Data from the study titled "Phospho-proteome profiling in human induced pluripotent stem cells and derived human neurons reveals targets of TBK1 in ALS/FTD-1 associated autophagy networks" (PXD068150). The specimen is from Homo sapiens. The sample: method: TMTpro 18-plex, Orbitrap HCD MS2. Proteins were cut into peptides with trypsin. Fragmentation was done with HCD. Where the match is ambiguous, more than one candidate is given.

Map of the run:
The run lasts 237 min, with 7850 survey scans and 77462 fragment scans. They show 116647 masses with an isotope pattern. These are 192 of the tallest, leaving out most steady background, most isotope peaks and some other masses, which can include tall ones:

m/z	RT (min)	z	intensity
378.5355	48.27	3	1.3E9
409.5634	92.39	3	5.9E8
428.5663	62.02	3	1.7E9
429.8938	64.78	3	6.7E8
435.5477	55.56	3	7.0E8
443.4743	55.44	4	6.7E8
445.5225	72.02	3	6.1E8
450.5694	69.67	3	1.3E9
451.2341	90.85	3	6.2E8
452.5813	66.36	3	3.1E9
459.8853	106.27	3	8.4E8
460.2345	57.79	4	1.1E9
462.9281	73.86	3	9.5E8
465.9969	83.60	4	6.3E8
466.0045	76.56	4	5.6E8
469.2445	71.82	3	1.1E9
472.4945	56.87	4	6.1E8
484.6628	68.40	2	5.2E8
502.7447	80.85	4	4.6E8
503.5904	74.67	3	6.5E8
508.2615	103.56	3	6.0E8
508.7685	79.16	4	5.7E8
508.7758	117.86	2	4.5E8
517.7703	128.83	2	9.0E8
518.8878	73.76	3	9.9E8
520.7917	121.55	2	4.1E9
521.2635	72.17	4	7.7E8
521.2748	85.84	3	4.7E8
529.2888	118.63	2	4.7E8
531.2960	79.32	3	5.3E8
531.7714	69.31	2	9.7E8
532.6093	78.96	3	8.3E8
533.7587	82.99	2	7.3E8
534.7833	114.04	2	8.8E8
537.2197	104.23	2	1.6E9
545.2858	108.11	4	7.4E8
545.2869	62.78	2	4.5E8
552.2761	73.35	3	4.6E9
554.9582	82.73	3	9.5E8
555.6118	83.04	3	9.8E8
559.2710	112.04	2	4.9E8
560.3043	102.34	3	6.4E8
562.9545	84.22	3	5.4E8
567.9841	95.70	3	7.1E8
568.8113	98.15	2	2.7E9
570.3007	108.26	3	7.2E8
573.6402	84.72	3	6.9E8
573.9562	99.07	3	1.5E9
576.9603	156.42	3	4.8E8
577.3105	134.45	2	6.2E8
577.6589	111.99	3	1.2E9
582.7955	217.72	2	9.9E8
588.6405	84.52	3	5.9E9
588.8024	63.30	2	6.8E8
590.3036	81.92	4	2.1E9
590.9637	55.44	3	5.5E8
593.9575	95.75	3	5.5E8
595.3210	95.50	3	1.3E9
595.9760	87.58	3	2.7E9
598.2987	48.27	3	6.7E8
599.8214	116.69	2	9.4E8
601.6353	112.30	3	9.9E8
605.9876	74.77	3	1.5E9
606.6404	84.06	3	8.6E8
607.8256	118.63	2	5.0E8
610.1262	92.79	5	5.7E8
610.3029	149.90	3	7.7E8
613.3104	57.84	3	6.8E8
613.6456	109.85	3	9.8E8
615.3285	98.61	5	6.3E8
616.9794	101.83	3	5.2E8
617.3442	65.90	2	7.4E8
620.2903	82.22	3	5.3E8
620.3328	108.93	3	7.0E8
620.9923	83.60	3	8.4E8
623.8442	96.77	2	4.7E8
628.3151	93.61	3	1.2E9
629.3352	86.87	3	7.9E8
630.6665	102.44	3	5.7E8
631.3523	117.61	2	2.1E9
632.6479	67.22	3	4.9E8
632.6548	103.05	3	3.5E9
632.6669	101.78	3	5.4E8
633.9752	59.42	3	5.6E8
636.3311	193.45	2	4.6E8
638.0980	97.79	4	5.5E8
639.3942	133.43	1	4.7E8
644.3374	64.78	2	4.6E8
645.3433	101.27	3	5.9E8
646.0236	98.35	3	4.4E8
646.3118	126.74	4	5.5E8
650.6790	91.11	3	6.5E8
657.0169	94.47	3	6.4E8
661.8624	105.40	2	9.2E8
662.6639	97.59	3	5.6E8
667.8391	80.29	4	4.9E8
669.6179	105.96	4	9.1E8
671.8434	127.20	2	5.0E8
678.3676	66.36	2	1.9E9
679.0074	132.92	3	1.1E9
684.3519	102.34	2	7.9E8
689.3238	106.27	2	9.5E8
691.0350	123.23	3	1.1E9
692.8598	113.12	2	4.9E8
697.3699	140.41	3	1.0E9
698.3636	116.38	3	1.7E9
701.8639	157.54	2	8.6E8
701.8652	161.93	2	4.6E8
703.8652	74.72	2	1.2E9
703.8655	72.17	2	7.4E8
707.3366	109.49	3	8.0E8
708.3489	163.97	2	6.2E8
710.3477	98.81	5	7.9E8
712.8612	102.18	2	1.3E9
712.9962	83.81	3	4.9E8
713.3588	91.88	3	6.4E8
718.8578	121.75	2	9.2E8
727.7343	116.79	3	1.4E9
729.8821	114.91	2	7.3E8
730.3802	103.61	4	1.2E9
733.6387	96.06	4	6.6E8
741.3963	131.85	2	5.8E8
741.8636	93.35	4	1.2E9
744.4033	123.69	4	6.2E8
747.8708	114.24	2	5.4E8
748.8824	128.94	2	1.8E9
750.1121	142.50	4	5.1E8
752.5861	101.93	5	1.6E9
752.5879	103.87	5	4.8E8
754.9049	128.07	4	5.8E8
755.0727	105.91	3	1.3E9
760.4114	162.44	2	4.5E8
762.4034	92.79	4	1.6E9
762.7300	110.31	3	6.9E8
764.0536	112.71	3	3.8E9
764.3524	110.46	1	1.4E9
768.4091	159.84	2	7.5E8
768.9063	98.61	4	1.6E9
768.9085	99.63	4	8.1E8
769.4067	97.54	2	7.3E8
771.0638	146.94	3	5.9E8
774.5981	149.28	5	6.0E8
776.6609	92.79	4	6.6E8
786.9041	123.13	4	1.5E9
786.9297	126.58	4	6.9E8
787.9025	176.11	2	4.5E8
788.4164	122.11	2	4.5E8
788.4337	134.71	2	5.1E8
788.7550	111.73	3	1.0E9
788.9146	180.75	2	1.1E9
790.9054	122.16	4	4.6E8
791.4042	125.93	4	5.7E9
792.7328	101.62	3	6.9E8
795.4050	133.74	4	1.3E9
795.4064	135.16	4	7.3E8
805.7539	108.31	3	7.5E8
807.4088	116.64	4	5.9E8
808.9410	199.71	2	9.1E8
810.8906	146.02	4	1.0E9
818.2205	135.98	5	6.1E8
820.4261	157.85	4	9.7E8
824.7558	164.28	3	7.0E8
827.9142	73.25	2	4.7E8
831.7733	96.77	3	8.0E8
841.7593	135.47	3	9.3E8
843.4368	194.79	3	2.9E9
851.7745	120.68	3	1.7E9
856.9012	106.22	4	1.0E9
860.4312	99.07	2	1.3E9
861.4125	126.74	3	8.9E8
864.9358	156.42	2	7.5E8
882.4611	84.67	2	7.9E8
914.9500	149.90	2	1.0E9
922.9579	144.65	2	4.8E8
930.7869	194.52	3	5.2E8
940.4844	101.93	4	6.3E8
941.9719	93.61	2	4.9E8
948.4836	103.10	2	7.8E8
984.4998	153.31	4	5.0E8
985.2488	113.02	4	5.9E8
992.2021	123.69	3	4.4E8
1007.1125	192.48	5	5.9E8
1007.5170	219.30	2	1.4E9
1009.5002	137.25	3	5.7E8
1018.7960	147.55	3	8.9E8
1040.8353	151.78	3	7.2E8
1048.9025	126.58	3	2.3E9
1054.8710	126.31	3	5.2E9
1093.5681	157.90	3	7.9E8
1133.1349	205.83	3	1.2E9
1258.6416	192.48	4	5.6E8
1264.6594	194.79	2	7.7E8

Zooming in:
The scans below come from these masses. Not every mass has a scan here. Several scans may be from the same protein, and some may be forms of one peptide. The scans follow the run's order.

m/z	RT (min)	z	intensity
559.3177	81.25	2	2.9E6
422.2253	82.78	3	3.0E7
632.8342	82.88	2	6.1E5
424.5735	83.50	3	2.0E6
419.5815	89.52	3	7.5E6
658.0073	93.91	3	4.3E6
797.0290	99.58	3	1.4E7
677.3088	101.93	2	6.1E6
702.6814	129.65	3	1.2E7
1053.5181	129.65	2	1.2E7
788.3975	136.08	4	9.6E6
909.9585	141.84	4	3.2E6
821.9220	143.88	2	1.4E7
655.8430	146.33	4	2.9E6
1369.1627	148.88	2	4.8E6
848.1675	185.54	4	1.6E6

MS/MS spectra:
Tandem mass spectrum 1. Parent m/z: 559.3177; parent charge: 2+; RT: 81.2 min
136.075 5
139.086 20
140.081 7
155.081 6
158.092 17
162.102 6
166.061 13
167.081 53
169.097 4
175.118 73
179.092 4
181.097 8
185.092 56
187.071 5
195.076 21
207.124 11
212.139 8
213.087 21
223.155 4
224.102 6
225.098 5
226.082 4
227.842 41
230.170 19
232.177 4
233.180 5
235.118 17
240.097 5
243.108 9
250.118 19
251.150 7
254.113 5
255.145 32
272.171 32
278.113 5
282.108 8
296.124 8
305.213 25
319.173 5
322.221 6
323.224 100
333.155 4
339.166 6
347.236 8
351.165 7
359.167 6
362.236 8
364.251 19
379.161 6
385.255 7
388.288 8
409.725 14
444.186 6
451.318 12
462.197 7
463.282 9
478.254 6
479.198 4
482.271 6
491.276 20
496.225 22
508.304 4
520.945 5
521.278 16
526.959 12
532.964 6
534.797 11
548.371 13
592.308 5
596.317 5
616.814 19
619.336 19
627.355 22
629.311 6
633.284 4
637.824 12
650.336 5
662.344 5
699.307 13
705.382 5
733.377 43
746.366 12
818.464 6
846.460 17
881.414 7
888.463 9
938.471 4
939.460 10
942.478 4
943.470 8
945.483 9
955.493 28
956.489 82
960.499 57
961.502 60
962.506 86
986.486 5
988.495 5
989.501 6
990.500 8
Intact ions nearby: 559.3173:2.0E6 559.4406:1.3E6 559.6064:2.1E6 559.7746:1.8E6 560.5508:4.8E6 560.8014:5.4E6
Likeliest peptide: (tmtpro)-GEQNIPR
Estimated probability: 99%
Other possibilities: none
Source protein: Chromodomain-helicase-DNA-binding protein 8 (CHD8, Q9HCK8)
Labelled peaks:
y1-NH3	158.092
y1	175.118
y2-NH3	255.145
y2	272.171
cleaved tag	305.213
b1	362.236
y3	385.255
a2	463.282
y4-NH3	482.271
b2	491.276
b3	619.336
y5	627.355
a4	705.382
b4	733.377
a5	818.464
b5	846.460

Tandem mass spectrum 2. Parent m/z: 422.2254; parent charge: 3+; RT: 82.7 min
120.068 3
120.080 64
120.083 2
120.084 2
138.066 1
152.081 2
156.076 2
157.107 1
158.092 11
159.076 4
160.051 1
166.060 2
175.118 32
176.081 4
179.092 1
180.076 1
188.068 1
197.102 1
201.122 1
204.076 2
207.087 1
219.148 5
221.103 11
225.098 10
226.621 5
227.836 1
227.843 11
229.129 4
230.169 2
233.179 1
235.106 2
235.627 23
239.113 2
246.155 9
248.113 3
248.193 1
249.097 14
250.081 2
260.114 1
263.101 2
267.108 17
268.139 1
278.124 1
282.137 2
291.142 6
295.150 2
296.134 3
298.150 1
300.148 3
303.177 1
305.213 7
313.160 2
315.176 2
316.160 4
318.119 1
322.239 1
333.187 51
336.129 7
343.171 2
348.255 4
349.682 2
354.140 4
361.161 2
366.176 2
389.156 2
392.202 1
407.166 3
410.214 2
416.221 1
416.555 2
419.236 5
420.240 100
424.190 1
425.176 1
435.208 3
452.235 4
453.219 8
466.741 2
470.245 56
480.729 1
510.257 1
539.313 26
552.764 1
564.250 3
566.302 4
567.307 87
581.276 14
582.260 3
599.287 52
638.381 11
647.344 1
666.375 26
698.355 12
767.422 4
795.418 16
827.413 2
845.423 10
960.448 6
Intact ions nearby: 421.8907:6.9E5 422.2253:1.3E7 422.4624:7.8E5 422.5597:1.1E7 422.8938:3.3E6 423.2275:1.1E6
Likeliest peptide: (tmtpro)-DFVEHSAR
Estimated probability: 99%
Other possibilities: none
Source protein: Phosphoenolpyruvate carboxykinase [GTP], mitochondrial (PCK2, Q16822)
Labelled peaks:
imm F	120.080
y1-H2O	157.107
y1-NH3	158.092
int. SA	159.076
y1	175.118
int. HS-CO	197.102
int. HS-H2O	207.087
int. HS	225.098
y4-H2O++	226.621
y2-NH3	229.129
y4++	235.627
int. EH-CO	239.113
y2	246.155
int. EH-H2O	249.097
int. EH	267.108
int. HSA-H2O	278.124
y5-H2O++	291.142
int. HSA	296.134
y5++	300.148
cleaved tag	305.213
y3-H2O	315.176
y3-NH3	316.160
y3	333.187
int. EHS-H2O	336.129
y6++	349.682
int. EHS	354.140
int. VEH	366.176
precursor-H2O+++	416.221
precursor-H2O+++ M+1	416.555
b1	420.240
int. EHSA	425.176
y4-H2O	452.235
y4-NH3	453.219
b5++	466.741
y4	470.245
b6++	510.257
a2	539.313
b2	567.307
y5-H2O	581.276
y5-NH3	582.260
y5	599.287
a3	638.381
b3	666.375
y6	698.355
a4	767.422
b4	795.418
y7-H2O	827.413
y7	845.423

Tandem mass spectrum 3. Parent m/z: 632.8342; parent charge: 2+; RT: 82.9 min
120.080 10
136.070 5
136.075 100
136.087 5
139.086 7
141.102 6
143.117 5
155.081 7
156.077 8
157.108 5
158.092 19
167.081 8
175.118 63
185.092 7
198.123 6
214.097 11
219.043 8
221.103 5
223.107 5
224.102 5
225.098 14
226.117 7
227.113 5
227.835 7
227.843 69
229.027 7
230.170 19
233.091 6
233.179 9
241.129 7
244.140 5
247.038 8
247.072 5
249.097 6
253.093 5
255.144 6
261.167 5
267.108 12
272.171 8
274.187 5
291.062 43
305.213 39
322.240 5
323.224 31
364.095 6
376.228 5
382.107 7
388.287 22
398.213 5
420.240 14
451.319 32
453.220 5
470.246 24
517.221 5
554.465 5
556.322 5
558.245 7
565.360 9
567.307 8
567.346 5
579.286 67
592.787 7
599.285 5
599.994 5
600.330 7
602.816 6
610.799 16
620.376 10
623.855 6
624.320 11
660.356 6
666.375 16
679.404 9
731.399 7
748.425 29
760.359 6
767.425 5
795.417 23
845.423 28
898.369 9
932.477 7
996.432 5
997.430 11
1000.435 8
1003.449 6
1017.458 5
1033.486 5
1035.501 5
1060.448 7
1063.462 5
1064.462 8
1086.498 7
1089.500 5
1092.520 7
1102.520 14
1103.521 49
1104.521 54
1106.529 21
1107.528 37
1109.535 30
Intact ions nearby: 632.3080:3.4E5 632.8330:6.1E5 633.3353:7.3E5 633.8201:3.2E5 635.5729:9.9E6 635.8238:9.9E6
The same neutral mass as scan 2, in a different charge state and at about the same time. Shared peaks include scan 2's b1, b2, b3, b4, y1, y4, y5 and y7.
Likeliest peptide: (tmtpro)-DFVEHSAR
Estimated probability: 99%
Other possibilities: none
Source protein: Phosphoenolpyruvate carboxykinase [GTP], mitochondrial (PCK2, Q16822)
Labelled peaks:
imm F	120.080
y1-H2O	157.108
y1-NH3	158.092
y1	175.118
y4-NH3++	227.113
cleaved tag	305.213
b1	420.240
y4-NH3	453.220
y4	470.246
b2	567.307
y5	599.285
precursor-NH3++	624.320
b3	666.375
a4	767.425
b4	795.417
y7	845.423
b5	932.477

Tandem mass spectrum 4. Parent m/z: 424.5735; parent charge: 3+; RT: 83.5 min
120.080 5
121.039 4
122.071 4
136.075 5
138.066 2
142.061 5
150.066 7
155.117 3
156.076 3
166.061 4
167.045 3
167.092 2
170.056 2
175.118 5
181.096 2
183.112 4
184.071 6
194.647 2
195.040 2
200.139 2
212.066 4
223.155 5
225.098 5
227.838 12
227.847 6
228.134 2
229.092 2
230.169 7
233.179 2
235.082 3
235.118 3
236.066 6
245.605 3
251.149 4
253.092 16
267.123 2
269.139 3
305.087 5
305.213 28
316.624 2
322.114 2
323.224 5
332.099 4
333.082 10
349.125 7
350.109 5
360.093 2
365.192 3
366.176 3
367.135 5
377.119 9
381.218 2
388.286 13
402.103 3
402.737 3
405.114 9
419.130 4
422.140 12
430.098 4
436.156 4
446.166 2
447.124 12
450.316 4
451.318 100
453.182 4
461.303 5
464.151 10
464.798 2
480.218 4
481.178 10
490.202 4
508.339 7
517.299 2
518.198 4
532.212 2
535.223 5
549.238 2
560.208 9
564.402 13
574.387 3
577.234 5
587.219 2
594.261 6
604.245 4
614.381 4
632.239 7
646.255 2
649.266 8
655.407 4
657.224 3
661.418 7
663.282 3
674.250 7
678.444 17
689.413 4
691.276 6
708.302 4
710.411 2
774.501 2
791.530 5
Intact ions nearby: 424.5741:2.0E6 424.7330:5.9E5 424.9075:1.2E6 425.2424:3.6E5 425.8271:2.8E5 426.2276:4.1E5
Likeliest peptide: (ac)-M(ox)QYLNIK(tmtpro)
Estimated probability: 90%
Other possibilities: none
Source protein: Tyrosine-protein kinase JAK1 (JAK1, P23458)
Labelled peaks:
imm Y	136.075
cleaved tag	305.213
y1	451.318
a3	453.182
b3-NH3	464.151
b3	481.178
y2	564.402
b4-NH3	577.234
b4	594.261
y3-NH3	661.418
y3	678.444
b5-NH3	691.276
b5	708.302
y4-NH3	774.501
y4	791.530

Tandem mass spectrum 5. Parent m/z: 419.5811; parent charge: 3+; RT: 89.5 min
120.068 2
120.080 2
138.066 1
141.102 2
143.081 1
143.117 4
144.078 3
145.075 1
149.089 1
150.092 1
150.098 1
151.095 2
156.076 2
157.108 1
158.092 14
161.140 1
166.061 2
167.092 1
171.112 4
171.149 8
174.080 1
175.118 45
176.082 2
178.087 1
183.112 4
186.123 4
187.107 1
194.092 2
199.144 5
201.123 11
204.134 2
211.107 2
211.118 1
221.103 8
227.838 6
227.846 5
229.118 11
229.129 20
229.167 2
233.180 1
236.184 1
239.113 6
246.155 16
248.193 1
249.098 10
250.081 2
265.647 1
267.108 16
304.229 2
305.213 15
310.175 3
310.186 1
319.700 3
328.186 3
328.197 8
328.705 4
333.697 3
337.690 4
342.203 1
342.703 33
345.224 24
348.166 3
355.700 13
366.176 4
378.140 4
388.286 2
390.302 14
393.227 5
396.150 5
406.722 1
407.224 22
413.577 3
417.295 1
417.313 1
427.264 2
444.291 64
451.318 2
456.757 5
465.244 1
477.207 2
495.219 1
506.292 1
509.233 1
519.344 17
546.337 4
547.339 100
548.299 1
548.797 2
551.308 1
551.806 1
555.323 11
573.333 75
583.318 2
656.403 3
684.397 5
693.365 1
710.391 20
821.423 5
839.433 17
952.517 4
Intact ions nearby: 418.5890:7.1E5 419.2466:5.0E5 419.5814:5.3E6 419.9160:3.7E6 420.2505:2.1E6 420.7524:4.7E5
Likeliest peptide: (tmtpro)-LEHEVVAR
Estimated probability: 99%
Other possibilities: none
Source protein: Chromodomain-helicase-DNA-binding protein 8 (CHD8, Q9HCK8)
Labelled peaks:
int. VA-CO	143.117
y1-H2O	157.108
y1-NH3	158.092
int. VA	171.112
int. VV-CO	171.149
y1	175.118
int. VV	199.144
int. EV-CO	201.123
int. EV-H2O	211.107
int. EV	229.118
y2-NH3	229.129
int. EH-CO	239.113
y2	246.155
int. EH-H2O	249.098
int. EH	267.108
cleaved tag	305.213
int. EVV-H2O	310.175
int. EVV	328.186
y3-NH3	328.197
b3-H2O++	333.697
b3++	342.703
y3	345.224
int. HEV-H2O	348.166
y6++	355.700
int. HEV	366.176
int. EHE-H2O	378.140
a1	390.302
int. EHE	396.150
b4++	407.224
precursor-H2O+++	413.577
y4-NH3	427.264
y4	444.291
b5++	456.757
int. HEVV	465.244
int. EHEV	495.219
b6++	506.292
a2	519.344
b2	547.339
y5-H2O	555.323
y5	573.333
a3	656.403
b3	684.397
y6-NH3	693.365
y6	710.391
y7-H2O	821.423
y7	839.433

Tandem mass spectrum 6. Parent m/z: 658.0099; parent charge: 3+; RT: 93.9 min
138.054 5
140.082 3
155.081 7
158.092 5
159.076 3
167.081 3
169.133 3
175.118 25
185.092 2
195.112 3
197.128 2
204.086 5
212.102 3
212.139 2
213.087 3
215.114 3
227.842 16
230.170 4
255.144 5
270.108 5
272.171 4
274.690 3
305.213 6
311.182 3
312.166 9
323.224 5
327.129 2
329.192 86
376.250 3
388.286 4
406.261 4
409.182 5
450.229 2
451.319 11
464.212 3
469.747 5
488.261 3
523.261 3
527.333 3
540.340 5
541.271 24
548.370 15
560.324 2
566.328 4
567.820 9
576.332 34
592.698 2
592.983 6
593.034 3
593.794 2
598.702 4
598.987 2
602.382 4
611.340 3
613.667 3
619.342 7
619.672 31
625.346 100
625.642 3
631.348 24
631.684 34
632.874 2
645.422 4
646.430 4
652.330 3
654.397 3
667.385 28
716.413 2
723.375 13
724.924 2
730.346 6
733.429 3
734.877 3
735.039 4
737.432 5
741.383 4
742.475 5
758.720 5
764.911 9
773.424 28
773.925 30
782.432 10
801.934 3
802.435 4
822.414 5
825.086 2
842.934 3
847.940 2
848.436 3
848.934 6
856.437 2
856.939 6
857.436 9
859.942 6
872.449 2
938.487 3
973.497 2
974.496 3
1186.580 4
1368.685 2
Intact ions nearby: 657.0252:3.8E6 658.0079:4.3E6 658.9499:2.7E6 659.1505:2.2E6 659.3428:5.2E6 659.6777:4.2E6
Likeliest peptide: (tmtpro)-ARRPPGPDLS(ph)PDGPR
Estimated probability: 99%
Other possibilities: none
Source protein: Fibroblast growth factor receptor 4 (FGFR4, P22455)
Labelled peaks:
int. PG	155.081
y1-NH3	158.092
y1	175.118
int. PD-CO	185.092
int. PP	195.112
int. PD	213.087
y2-NH3	255.144
int. GPD	270.108
y2	272.171
cleaved tag	305.213
y3-H2O	311.182
y3-NH3	312.166
y3	329.192
b1	376.250
int. PPGPD	464.212
y5-H2O	523.261
y5	541.271
b8-NH3++	567.820
b8++	576.332
y12-H3PO4++	593.794
precursor-H3PO4+++	625.346
b9++	632.874
precursor-NH3+++	652.330
b10-H3PO4++	667.385
y7-H3PO4	723.375
b12-H3PO4++	773.424
b12-H3PO4++ M+1	773.925
b13-H3PO4++	801.934
b13-H3PO4++ M+1	802.435
b12++	822.414
y12-H3PO4	1186.580

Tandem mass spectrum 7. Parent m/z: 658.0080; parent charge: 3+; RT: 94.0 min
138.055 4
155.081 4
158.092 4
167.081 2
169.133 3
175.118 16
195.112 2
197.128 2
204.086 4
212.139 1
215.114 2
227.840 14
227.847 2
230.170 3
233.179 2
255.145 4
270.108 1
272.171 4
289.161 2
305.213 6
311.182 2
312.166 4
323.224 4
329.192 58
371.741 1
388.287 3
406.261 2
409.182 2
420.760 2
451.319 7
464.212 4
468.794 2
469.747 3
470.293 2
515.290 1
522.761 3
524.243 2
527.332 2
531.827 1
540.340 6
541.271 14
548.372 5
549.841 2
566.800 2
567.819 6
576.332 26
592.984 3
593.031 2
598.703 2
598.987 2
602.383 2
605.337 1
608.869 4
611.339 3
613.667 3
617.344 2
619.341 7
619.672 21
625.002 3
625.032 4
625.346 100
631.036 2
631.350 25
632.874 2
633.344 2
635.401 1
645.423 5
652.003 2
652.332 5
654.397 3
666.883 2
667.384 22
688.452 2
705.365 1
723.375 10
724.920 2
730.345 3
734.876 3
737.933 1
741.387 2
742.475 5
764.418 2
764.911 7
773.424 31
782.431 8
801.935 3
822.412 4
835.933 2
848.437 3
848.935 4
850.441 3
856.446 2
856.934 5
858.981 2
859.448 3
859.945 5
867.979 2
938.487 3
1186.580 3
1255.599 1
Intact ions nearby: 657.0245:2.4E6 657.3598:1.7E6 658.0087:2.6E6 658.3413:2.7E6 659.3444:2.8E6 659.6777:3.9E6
The same precursor as scan 6 and at about the same time. Recurring here: that scan's b8++, b9++, b12++, y1, y2, y3 and y5.
Likeliest peptide: (tmtpro)-ARRPPGPDLS(ph)PDGPR
Estimated probability: 99%
Other possibilities: none
Source protein: Fibroblast growth factor receptor 4 (FGFR4, P22455)
Labelled peaks:
int. PG	155.081
y1-NH3	158.092
y1	175.118
int. PP	195.112
y2-NH3	255.145
int. GPD	270.108
y2	272.171
cleaved tag	305.213
y3-H2O	311.182
y3-NH3	312.166
y3	329.192
int. PPGPD	464.212
b6++	470.293
y5-NH3	524.243
y5	541.271
b8-NH3++	567.819
b8++	576.332
precursor-H3PO4+++	625.346
b9++	632.874
precursor-H2O+++	652.003
precursor-NH3+++	652.332
b10-H3PO4++	667.384
b3	688.452
y7-H3PO4	723.375
b12-H3PO4++	773.424
b13-H3PO4++	801.935
b12++	822.412
y12-H3PO4	1186.580

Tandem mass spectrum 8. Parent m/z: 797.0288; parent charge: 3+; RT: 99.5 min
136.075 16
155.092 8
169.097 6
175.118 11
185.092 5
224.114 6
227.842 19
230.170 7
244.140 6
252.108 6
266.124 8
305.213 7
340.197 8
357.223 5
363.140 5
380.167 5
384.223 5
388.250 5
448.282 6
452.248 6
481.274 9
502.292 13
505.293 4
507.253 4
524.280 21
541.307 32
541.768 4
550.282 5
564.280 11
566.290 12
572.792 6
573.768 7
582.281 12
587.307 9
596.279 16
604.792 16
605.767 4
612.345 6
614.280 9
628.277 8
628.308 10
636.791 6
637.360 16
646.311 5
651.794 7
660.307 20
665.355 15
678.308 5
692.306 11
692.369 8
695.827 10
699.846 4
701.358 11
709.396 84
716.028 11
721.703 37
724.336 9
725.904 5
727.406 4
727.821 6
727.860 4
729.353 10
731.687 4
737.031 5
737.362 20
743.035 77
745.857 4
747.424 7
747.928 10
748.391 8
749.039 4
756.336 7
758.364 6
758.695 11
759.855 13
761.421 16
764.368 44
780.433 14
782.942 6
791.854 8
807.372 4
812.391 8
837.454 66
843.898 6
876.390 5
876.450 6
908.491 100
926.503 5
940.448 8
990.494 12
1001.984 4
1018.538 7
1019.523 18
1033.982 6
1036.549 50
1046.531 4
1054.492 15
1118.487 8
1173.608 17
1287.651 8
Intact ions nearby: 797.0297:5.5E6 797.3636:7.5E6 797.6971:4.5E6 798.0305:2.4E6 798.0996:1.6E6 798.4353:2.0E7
Likeliest peptide: (tmtpro)-M(ox)NYM(ox)QNHQAGAPAPSLS(ph)R
Estimated probability: 90%
Other possibilities: (tmtpro)-M(ox)NYM(ox)QNHQAGAPAPS(ph)LSR [5%]
These differ only in where the modification sits.
Source protein: Chromodomain-helicase-DNA-binding protein 8 (CHD8, Q9HCK8)
Labelled peaks (first sequence):
imm Y	136.075
int. AP	169.097
y1	175.118
int. PS	185.092
int. NH-CO	224.114
y2-H3PO4	244.140
int. NH	252.108
int. HQ	266.124
cleaved tag	305.213
y3-H3PO4	357.223
int. QNH	380.167
b1	452.248
b2-CH4SO	502.292
y5-H3PO4	541.307
b2	566.290
y12-H3PO4++	587.307
y6-H3PO4	612.345
b7++	628.277
b3-CH4SO	665.355
b8++	692.306
a3	701.358
y7-H3PO4	709.396
b9++	727.821
b3	729.353
b10++	756.336
precursor-H3PO4+++	764.368
y8-H3PO4	780.433
b11++	791.854
y7	807.372
b4-CH4SO	812.391
y9-H3PO4	837.454
b4	876.390
y10-H3PO4	908.491
b5-CH4SO	940.448
y11-H3PO4	1036.549
b6-CH4SO	1054.492
b6	1118.487
y12-H3PO4	1173.608
y13-H3PO4	1287.651

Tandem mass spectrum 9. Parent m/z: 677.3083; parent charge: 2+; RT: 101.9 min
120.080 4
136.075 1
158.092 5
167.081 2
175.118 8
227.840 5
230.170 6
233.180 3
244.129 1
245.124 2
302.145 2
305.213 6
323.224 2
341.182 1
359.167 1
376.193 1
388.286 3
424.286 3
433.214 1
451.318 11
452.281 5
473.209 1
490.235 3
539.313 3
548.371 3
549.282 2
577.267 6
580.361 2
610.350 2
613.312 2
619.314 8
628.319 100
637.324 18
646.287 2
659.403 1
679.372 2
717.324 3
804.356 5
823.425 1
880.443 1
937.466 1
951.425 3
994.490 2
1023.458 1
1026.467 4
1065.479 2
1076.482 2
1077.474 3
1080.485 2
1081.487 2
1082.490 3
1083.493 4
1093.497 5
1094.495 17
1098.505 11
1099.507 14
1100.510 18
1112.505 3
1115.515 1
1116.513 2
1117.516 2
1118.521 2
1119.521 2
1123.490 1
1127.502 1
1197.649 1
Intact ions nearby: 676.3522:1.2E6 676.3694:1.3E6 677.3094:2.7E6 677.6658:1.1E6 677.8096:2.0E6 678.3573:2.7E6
Likeliest peptide: (tmtpro)-FSAS(ph)SGGGGSR
Estimated probability: 98%
Other possibilities: none
Source protein: Eukaryotic translation initiation factor 4 gamma 2 (EIF4G2, P78344)
Labelled peaks:
imm F	120.080
y1-NH3	158.092
y1	175.118
y2-NH3	245.124
y3-NH3	302.145
cleaved tag	305.213
y4-NH3	359.167
y4	376.193
a1	424.286
y5	433.214
b1	452.281
y6-NH3	473.209
y6	490.235
b2	539.313
y7	577.267
b3	610.350
precursor-H3PO4++	628.319
y8-H3PO4	646.287
b4-H3PO4	679.372
y9-H3PO4	717.324
y10-H3PO4	804.356
b6-H3PO4	823.425
b7-H3PO4	880.443
b8-H3PO4	937.466
b9-H3PO4	994.490

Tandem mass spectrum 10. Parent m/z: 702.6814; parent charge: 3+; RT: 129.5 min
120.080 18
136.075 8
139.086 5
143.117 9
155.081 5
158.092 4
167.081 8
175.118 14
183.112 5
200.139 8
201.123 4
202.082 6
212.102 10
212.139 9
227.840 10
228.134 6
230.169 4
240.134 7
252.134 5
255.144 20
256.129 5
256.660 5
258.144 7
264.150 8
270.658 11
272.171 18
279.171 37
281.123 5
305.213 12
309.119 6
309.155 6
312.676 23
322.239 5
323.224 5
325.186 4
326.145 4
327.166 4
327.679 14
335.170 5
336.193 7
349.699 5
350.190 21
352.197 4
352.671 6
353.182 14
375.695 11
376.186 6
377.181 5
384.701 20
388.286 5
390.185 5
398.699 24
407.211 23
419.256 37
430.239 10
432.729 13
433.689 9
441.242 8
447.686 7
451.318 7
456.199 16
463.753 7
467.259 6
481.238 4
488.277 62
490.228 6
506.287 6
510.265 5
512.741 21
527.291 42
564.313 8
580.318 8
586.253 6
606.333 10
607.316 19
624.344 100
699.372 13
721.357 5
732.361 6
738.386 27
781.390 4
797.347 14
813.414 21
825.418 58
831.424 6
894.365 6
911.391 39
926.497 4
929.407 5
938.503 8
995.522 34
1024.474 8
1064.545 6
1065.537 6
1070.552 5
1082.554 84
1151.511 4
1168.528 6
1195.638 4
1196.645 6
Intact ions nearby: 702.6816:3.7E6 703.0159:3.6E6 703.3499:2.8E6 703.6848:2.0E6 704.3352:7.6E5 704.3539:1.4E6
Likeliest peptide: (tmtpro)-NS(ph)PNNISGISNPPGTPR
Estimated probability: 99%
Other possibilities: none
Source protein: Single-stranded DNA-binding protein 3 (SSBP3, Q9BWW4)
Labelled peaks:
int. PG	155.081
y1-NH3	158.092
y1	175.118
int. IS-H2O	183.112
int. NI-CO	200.139
int. IS	201.123
int. SN	202.082
int. PN	212.102
int. NI	228.134
int. ISG-H2O	240.134
int. PPG	252.134
y2-NH3	255.144
int. PGT	256.129
int. ISG	258.144
y5++	264.150
y2	272.171
cleaved tag	305.213
int. NPP	309.155
y6++	312.676
int. PNN	326.145
int. PPGT	353.182
b1	419.256
y4	430.239
b2-H3PO4	488.277
y5-NH3	510.265
y5	527.291
b2	586.253
y6-H2O	606.333
y6-NH3	607.316
y6	624.344
b4-H3PO4	699.372
y7-NH3	721.357
y7	738.386
b4	797.347
b5-H3PO4	813.414
y8	825.418
b5-NH3	894.365
b5	911.391
b6-H3PO4	926.497
y9	938.503
y10	995.522
b6	1024.474
y11-H2O	1064.545
y11-NH3	1065.537
b8-H3PO4	1070.552
y11	1082.554
b8-NH3	1151.511
b8	1168.528
y12	1195.638
y12 M+1	1196.645

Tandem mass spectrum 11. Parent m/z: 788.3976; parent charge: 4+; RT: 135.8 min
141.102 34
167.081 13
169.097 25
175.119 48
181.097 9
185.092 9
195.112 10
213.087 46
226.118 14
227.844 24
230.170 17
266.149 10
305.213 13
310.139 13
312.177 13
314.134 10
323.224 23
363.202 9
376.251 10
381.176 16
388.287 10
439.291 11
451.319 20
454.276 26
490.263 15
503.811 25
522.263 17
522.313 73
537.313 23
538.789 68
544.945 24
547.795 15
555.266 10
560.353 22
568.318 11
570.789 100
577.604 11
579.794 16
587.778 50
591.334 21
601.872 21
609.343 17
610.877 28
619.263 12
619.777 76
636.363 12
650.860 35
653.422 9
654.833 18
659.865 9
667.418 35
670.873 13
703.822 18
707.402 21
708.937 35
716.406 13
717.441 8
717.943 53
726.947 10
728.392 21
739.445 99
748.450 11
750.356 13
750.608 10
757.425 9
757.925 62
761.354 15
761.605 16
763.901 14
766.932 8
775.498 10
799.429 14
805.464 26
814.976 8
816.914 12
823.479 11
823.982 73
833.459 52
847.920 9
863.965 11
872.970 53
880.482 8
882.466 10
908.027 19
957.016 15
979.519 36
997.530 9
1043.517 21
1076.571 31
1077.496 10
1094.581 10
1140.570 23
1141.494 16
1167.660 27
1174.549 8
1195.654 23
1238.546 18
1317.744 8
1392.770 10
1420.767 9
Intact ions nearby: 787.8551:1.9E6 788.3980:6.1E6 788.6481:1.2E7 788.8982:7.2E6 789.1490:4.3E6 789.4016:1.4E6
Likeliest peptide: (tmtpro)-AK(tmtpro)S(ph)ELTLTPDPAPPM(ox)AHS(ph)PLHR
Estimated probability: 99%
Other possibilities: none
Source protein: Sphingosine kinase 2 (SPHK2, Q9NRA0)
Labelled peaks:
int. PA-CO	141.102
int. PA	169.097
y1	175.119
int. PD-CO	185.092
int. PP	195.112
int. PD	213.087
int. PAP	266.149
cleaved tag	305.213
int. PDP	310.139
y2	312.177
int. TPD	314.134
int. PAPP	363.202
b1	376.251
int. PDPA	381.176
b3-H3PO4++	439.291
b4-H3PO4++	503.811
y9-H3PO4++	522.263
y4	522.313
b5-H3PO4++	560.353
y10-H3PO4++	570.789
y10-CH4SO++	587.778
y5-H3PO4	591.334
b5++	609.343
b6-H3PO4++	610.877
y10++	619.777
b6-H2O++	650.860
y12-H3PO4++	654.833
b6++	659.865
b7-H3PO4++	667.418
y12++	703.822
b7-H2O++	707.402
b7++	716.406
b8-H3PO4++	717.943
y6-H3PO4	728.392
b8-H2O++	757.925
precursor-H3PO4++++	763.901
b8++	766.932
y7-H3PO4	799.429
b10-H3PO4++	823.982
b10-H2O++	863.965
b10++	872.970
b12-H3PO4++	908.027
b12++	957.016
y9-H3PO4	1043.517
y9-CH4SO	1077.496
y10-H3PO4	1140.570
y9	1141.494
y10-CH4SO	1174.549
y10	1238.546

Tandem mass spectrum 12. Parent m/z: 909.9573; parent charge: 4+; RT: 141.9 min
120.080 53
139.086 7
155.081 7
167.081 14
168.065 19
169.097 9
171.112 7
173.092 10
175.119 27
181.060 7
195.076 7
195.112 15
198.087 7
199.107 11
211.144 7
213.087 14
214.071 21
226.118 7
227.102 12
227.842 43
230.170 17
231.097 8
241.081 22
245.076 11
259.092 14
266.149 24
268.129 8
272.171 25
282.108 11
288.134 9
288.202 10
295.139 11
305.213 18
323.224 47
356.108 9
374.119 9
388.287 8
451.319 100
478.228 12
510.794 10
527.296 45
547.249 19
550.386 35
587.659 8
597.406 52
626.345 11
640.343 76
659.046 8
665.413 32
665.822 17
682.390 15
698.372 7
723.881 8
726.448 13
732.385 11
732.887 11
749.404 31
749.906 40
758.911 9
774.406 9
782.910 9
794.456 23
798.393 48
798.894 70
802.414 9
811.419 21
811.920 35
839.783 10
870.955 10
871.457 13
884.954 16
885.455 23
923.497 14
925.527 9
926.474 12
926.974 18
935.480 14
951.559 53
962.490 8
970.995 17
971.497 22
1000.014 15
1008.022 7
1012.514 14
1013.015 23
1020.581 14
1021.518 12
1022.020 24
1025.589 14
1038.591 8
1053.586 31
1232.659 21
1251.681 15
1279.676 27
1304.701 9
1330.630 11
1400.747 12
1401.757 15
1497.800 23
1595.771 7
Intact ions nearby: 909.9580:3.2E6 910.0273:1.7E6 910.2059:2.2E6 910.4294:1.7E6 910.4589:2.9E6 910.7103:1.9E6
Likeliest peptide: (tmtpro)-HRGQAAQPEPSTGFTATPPAPDS(ph)PQEPLVLR
Estimated probability: 99%
Other possibilities: none
Source protein: Transmembrane and ubiquitin-like domain-containing protein 1 (TMUB1, Q9BVT8)
Labelled peaks:
imm F	120.080
int. TA-H2O	155.081
int. PA	169.097
int. TP-CO	171.112
int. TA	173.092
y1	175.119
int. PP	195.112
int. TP	199.107
int. PL	211.144
int. PD	213.087
int. QP	226.118
int. PE	227.102
int. PPA	266.149
y2	288.202
cleaved tag	305.213
int. PPAPD	478.228
y9-H3PO4++	510.794
b7++	527.296
y5	597.406
b9++	640.343
y11++	665.822
y6	726.448
b11++	732.385
b11++ M+1	732.887
y14-H3PO4++	749.404
y14-H3PO4++ M+1	749.906
b12++	782.910
y14++	798.393
y14++ M+1	798.894
b13-H2O++	802.414
b13++	811.419
b13++ M+1	811.920
b14++	884.954
precursor-H3PO4++++	885.455
b6	925.527
b15-H2O++	926.474
b15-H2O++ M+1	926.974
b15++	935.480
y8	951.559
b16-NH3++	962.490
b16++	970.995
b16++ M+1	971.497
b17-H2O++	1012.514
b17-NH3++	1013.015
y9-H3PO4	1020.581
b17++	1021.518
b17++ M+1	1022.020
a7	1025.589
b7	1053.586
y11-H3PO4	1232.659
a9	1251.681
b9	1279.676
y11	1330.630
y13-H3PO4	1400.747
y13-H3PO4 M+1	1401.757
y14-H3PO4	1497.800
y14	1595.771

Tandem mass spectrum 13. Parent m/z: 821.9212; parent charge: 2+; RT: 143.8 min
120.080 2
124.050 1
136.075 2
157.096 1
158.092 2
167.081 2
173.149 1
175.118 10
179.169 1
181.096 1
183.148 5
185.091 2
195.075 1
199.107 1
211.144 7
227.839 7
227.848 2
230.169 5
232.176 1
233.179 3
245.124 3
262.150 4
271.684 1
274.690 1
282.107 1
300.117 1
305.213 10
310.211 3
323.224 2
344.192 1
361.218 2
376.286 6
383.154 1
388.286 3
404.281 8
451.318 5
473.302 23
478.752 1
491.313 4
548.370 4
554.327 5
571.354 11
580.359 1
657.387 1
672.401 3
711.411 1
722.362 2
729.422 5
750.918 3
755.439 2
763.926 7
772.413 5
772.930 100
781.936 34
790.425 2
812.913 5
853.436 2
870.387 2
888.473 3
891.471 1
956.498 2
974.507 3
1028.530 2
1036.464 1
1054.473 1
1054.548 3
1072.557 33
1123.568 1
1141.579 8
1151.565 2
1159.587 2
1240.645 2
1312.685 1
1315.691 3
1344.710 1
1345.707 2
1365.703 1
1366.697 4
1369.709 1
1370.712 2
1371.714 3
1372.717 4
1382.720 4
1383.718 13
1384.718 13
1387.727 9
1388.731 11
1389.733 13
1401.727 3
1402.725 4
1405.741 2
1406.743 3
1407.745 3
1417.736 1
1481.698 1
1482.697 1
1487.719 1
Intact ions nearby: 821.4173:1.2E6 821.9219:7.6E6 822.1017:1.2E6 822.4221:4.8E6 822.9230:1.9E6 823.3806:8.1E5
Likeliest peptide: (tmtpro)-VS(ph)PSDTTPLVSR
Estimated probability: 98%
Other possibilities: none
Source protein: Chromodomain-helicase-DNA-binding protein 8 (CHD8, Q9HCK8)
Labelled peaks:
int. PS-CO	157.096
y1-NH3	158.092
int. PS-H2O	167.081
y1	175.118
int. TP-H2O	181.096
int. PL-CO	183.148
int. PS	185.091
int. TP	199.107
int. PL	211.144
y2-NH3	245.124
y2	262.150
int. PSD-H2O	282.107
int. PSD	300.117
cleaved tag	305.213
int. PLV	310.211
y3-NH3	344.192
y3	361.218
a1	376.286
b1	404.281
b2-H3PO4	473.302
y5-NH3	554.327
y5	571.354
b4-H3PO4	657.387
y6	672.401
y7-H2O	755.439
b5-H3PO4	772.413
precursor-H3PO4++	772.930
precursor-H2O++	812.913
b5	870.387
y8	888.473
b7-H3PO4	974.507
b7-H2O	1054.473
y10-H2O	1054.548
y10	1072.557
y11-H3PO4	1141.579

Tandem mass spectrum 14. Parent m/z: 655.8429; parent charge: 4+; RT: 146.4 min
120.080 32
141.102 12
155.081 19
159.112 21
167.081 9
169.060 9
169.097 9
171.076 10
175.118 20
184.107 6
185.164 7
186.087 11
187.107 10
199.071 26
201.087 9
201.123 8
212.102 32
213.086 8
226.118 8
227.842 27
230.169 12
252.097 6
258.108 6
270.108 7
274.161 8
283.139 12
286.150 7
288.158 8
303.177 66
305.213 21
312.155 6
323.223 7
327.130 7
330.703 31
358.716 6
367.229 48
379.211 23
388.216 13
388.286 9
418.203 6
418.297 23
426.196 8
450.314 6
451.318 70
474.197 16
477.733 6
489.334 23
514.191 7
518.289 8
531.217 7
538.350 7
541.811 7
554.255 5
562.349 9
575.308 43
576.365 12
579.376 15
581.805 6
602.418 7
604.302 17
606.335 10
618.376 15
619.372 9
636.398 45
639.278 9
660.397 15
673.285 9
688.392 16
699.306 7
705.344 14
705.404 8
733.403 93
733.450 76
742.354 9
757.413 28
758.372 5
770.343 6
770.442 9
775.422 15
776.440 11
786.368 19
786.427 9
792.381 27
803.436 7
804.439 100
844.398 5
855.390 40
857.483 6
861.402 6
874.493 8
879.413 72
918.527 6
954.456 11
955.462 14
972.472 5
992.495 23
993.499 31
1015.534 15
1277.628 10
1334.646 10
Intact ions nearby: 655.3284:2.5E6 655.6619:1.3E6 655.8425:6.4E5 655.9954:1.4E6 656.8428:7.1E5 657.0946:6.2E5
Likeliest peptide: (tmtpro)-LAEDAPNFDGPAAEGQPGQK(tmtpro)
Estimated probability: 99%
Other possibilities: none
Source protein: Eukaryotic translation initiation factor 4 gamma 2 (EIF4G2, P78344)
Labelled peaks:
imm F	120.080
int. GPA	226.118
int. AEG	258.108
int. DGP	270.108
int. APN	283.139
cleaved tag	305.213
y4-NH3++	358.716
y4++	367.229
b1	418.297
int. PAAEG	426.196
y1	451.318
int. PNFD	474.197
b2	489.334
int. PNFDG	531.217
int. PAAEGQ	554.255
y2-NH3	562.349
y2	579.376
b3	618.376
y3-NH3	619.372
y3	636.398
a4	705.404
b4	733.403
y4	733.450
a5	776.440
b5-H2O	786.427
b5	804.439
y6	918.527
b7	1015.534
b9	1277.628
b10	1334.646

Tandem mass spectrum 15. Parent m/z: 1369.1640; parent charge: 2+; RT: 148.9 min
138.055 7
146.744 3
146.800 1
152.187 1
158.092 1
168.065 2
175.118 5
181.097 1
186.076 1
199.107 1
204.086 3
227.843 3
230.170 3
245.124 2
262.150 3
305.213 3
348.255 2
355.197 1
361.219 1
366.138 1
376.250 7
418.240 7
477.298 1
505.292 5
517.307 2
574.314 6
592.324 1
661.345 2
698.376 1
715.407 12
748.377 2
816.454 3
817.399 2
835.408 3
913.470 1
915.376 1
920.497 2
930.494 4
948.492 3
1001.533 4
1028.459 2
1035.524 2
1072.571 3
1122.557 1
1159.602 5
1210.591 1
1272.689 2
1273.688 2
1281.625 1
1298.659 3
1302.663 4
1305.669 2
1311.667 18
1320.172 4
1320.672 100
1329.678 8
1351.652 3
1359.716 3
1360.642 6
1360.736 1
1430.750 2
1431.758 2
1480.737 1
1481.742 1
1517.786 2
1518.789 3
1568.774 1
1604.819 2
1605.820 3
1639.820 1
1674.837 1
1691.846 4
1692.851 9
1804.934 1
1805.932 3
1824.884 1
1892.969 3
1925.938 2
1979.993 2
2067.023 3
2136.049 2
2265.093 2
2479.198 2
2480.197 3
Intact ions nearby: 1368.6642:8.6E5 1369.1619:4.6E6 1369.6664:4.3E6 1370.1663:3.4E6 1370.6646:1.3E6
Likeliest peptide: (tmtpro)-AESS(ph)SSISSSASLSAANTPTVGVSR
Estimated probability: 65%
Other possibilities: (tmtpro)-AESSS(ph)SISSSASLSAANTPTVGVSR [15%]; (tmtpro)-AES(ph)SSSISSSASLSAANTPTVGVSR [15%]
These differ only in where the modification sits.
Source protein: F-BAR domain only protein 2 (FCHO2, Q0JRZ9)
Labelled peaks (first sequence):
y1-NH3	158.092
y1	175.118
y2-NH3	245.124
y2	262.150
cleaved tag	305.213
a1	348.255
int. PTVG	355.197
y3	361.219
b1	376.250
y4	418.240
a2	477.298
b2	505.292
y5	517.307
b3-H2O	574.314
b3	592.324
b4-H3PO4	661.345
y7-NH3	698.376
y7	715.407
b5-H3PO4	748.377
y8	816.454
b6-H3PO4	835.408
y9-NH3	913.470
b6-H2O	915.376
y9	930.494
b7-H3PO4	948.492
y10	1001.533
b7-H2O	1028.459
b8-H3PO4	1035.524
y11	1072.571
b9-H3PO4	1122.557
y12	1159.602
y13	1272.689
y13 M+1	1273.688
precursor-H3PO4++	1320.172
y14	1359.716
precursor-NH3++	1360.642
y15	1430.750
y15 M+1	1431.758
b13-H3PO4	1480.737
b13-H3PO4 M+1	1481.742
y16	1517.786
y16 M+1	1518.789
y17	1604.819
y17 M+1	1605.820
y18-NH3	1674.837
y18	1691.846
y19	1804.934

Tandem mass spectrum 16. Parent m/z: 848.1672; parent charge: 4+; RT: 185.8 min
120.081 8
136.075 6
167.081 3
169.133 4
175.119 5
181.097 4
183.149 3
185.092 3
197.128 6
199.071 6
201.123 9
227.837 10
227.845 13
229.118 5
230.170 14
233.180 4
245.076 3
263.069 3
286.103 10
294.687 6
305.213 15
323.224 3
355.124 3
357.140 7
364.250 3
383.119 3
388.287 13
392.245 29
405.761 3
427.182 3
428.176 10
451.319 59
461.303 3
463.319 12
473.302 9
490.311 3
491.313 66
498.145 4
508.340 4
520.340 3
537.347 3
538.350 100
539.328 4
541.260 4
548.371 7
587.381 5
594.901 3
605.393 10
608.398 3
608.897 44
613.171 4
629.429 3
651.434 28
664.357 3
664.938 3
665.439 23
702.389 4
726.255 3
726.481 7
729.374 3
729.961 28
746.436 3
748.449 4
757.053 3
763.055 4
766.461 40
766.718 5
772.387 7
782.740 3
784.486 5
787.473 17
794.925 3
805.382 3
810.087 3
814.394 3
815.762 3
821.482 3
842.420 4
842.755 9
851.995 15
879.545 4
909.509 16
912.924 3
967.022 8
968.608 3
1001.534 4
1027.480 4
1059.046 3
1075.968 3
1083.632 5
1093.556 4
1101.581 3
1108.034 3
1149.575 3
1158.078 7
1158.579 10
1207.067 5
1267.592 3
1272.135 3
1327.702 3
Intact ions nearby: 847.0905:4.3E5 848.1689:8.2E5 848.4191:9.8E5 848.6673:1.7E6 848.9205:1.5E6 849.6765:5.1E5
Likeliest peptide: (tmtpro)-SVPPVK(tmtpro)LEDEDDS(ph)DS(ph)ELDLSK(tmtpro)
Estimated probability: 99%
Other possibilities: none
Source protein: Chromodomain-helicase-DNA-binding protein 8 (CHD8, Q9HCK8)
Labelled peaks:
int. VP-CO	169.133
int. VP	197.128
int. LS	201.123
int. LD	229.118
int. ED	245.076
cleaved tag	305.213
a1	364.250
b1	392.245
y1	451.319
a2	463.319
b2-H2O	473.302
b2	491.313
y2-H2O	520.340
y2	538.350
b6++	608.897
int. PVK(tmtpro)	629.429
y3	651.434
b7++	665.439
int. PPVK(tmtpro)	726.481
b8++	729.961
y4-H2O	748.449
y4	766.461
b5	784.486
b9++	787.473
b10++	851.995
y5	879.545
b11++	909.509
b12++	967.022
int. PPVK(tmtpro)LE	968.608
b13-H3PO4++	1001.534
b14-H3PO4++	1059.046
b14++	1108.034
b16-H3PO4++	1207.067

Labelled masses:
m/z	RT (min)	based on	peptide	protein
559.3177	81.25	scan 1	(tmtpro)-GEQNIPR	CHD8
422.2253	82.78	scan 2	(tmtpro)-DFVEHSAR	PCK2
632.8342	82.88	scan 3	(tmtpro)-DFVEHSAR	PCK2
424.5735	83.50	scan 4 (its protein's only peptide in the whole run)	(ac)-M(ox)QYLNIK(tmtpro)	JAK1 (rests on one peptide)
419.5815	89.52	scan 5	(tmtpro)-LEHEVVAR	CHD8
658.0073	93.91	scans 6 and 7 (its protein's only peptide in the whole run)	(tmtpro)-ARRPPGPDLS(ph)PDGPR	FGFR4 (rests on one peptide)
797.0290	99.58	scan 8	(tmtpro)-M(ox)NYM(ox)QNHQAGAPAPSLS(ph)R (site uncertain)	CHD8
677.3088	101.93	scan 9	(tmtpro)-FSAS(ph)SGGGGSR	EIF4G2
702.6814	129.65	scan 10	(tmtpro)-NS(ph)PNNISGISNPPGTPR	SSBP3
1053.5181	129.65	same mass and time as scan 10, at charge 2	(tmtpro)-NS(ph)PNNISGISNPPGTPR	SSBP3
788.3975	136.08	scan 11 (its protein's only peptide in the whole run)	(tmtpro)-AK(tmtpro)S(ph)ELTLTPDPAPPM(ox)AHS(ph)PLHR	SPHK2 (rests on one peptide)
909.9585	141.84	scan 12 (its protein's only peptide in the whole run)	(tmtpro)-HRGQAAQPEPSTGFTATPPAPDS(ph)PQEPLVLR	TMUB1 (rests on one peptide)
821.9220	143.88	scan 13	(tmtpro)-VS(ph)PSDTTPLVSR	CHD8
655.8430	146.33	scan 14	(tmtpro)-LAEDAPNFDGPAAEGQPGQK(tmtpro)	EIF4G2
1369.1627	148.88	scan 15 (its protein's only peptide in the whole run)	(tmtpro)-AESS(ph)SSISSSASLSAANTPTVGVSR (site uncertain)	FCHO2 (rests on one peptide)
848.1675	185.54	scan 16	(tmtpro)-SVPPVK(tmtpro)LEDEDDS(ph)DS(ph)ELDLSK(tmtpro)	CHD8

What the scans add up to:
- Scans 1, 5, 8, 13 and 16: 5 peptides of Chromodomain-helicase-DNA-binding protein 8 (CHD8, Q9HCK8). These scans cover residues 476-482, 1962-1979, 2026-2033 and 2045-2077 of its 2581 residues.
- Scans 9 and 14: 2 peptides of Eukaryotic translation initiation factor 4 gamma 2 (EIF4G2, P78344). These scans cover residues 13-23 and 139-158 of its 907 residues.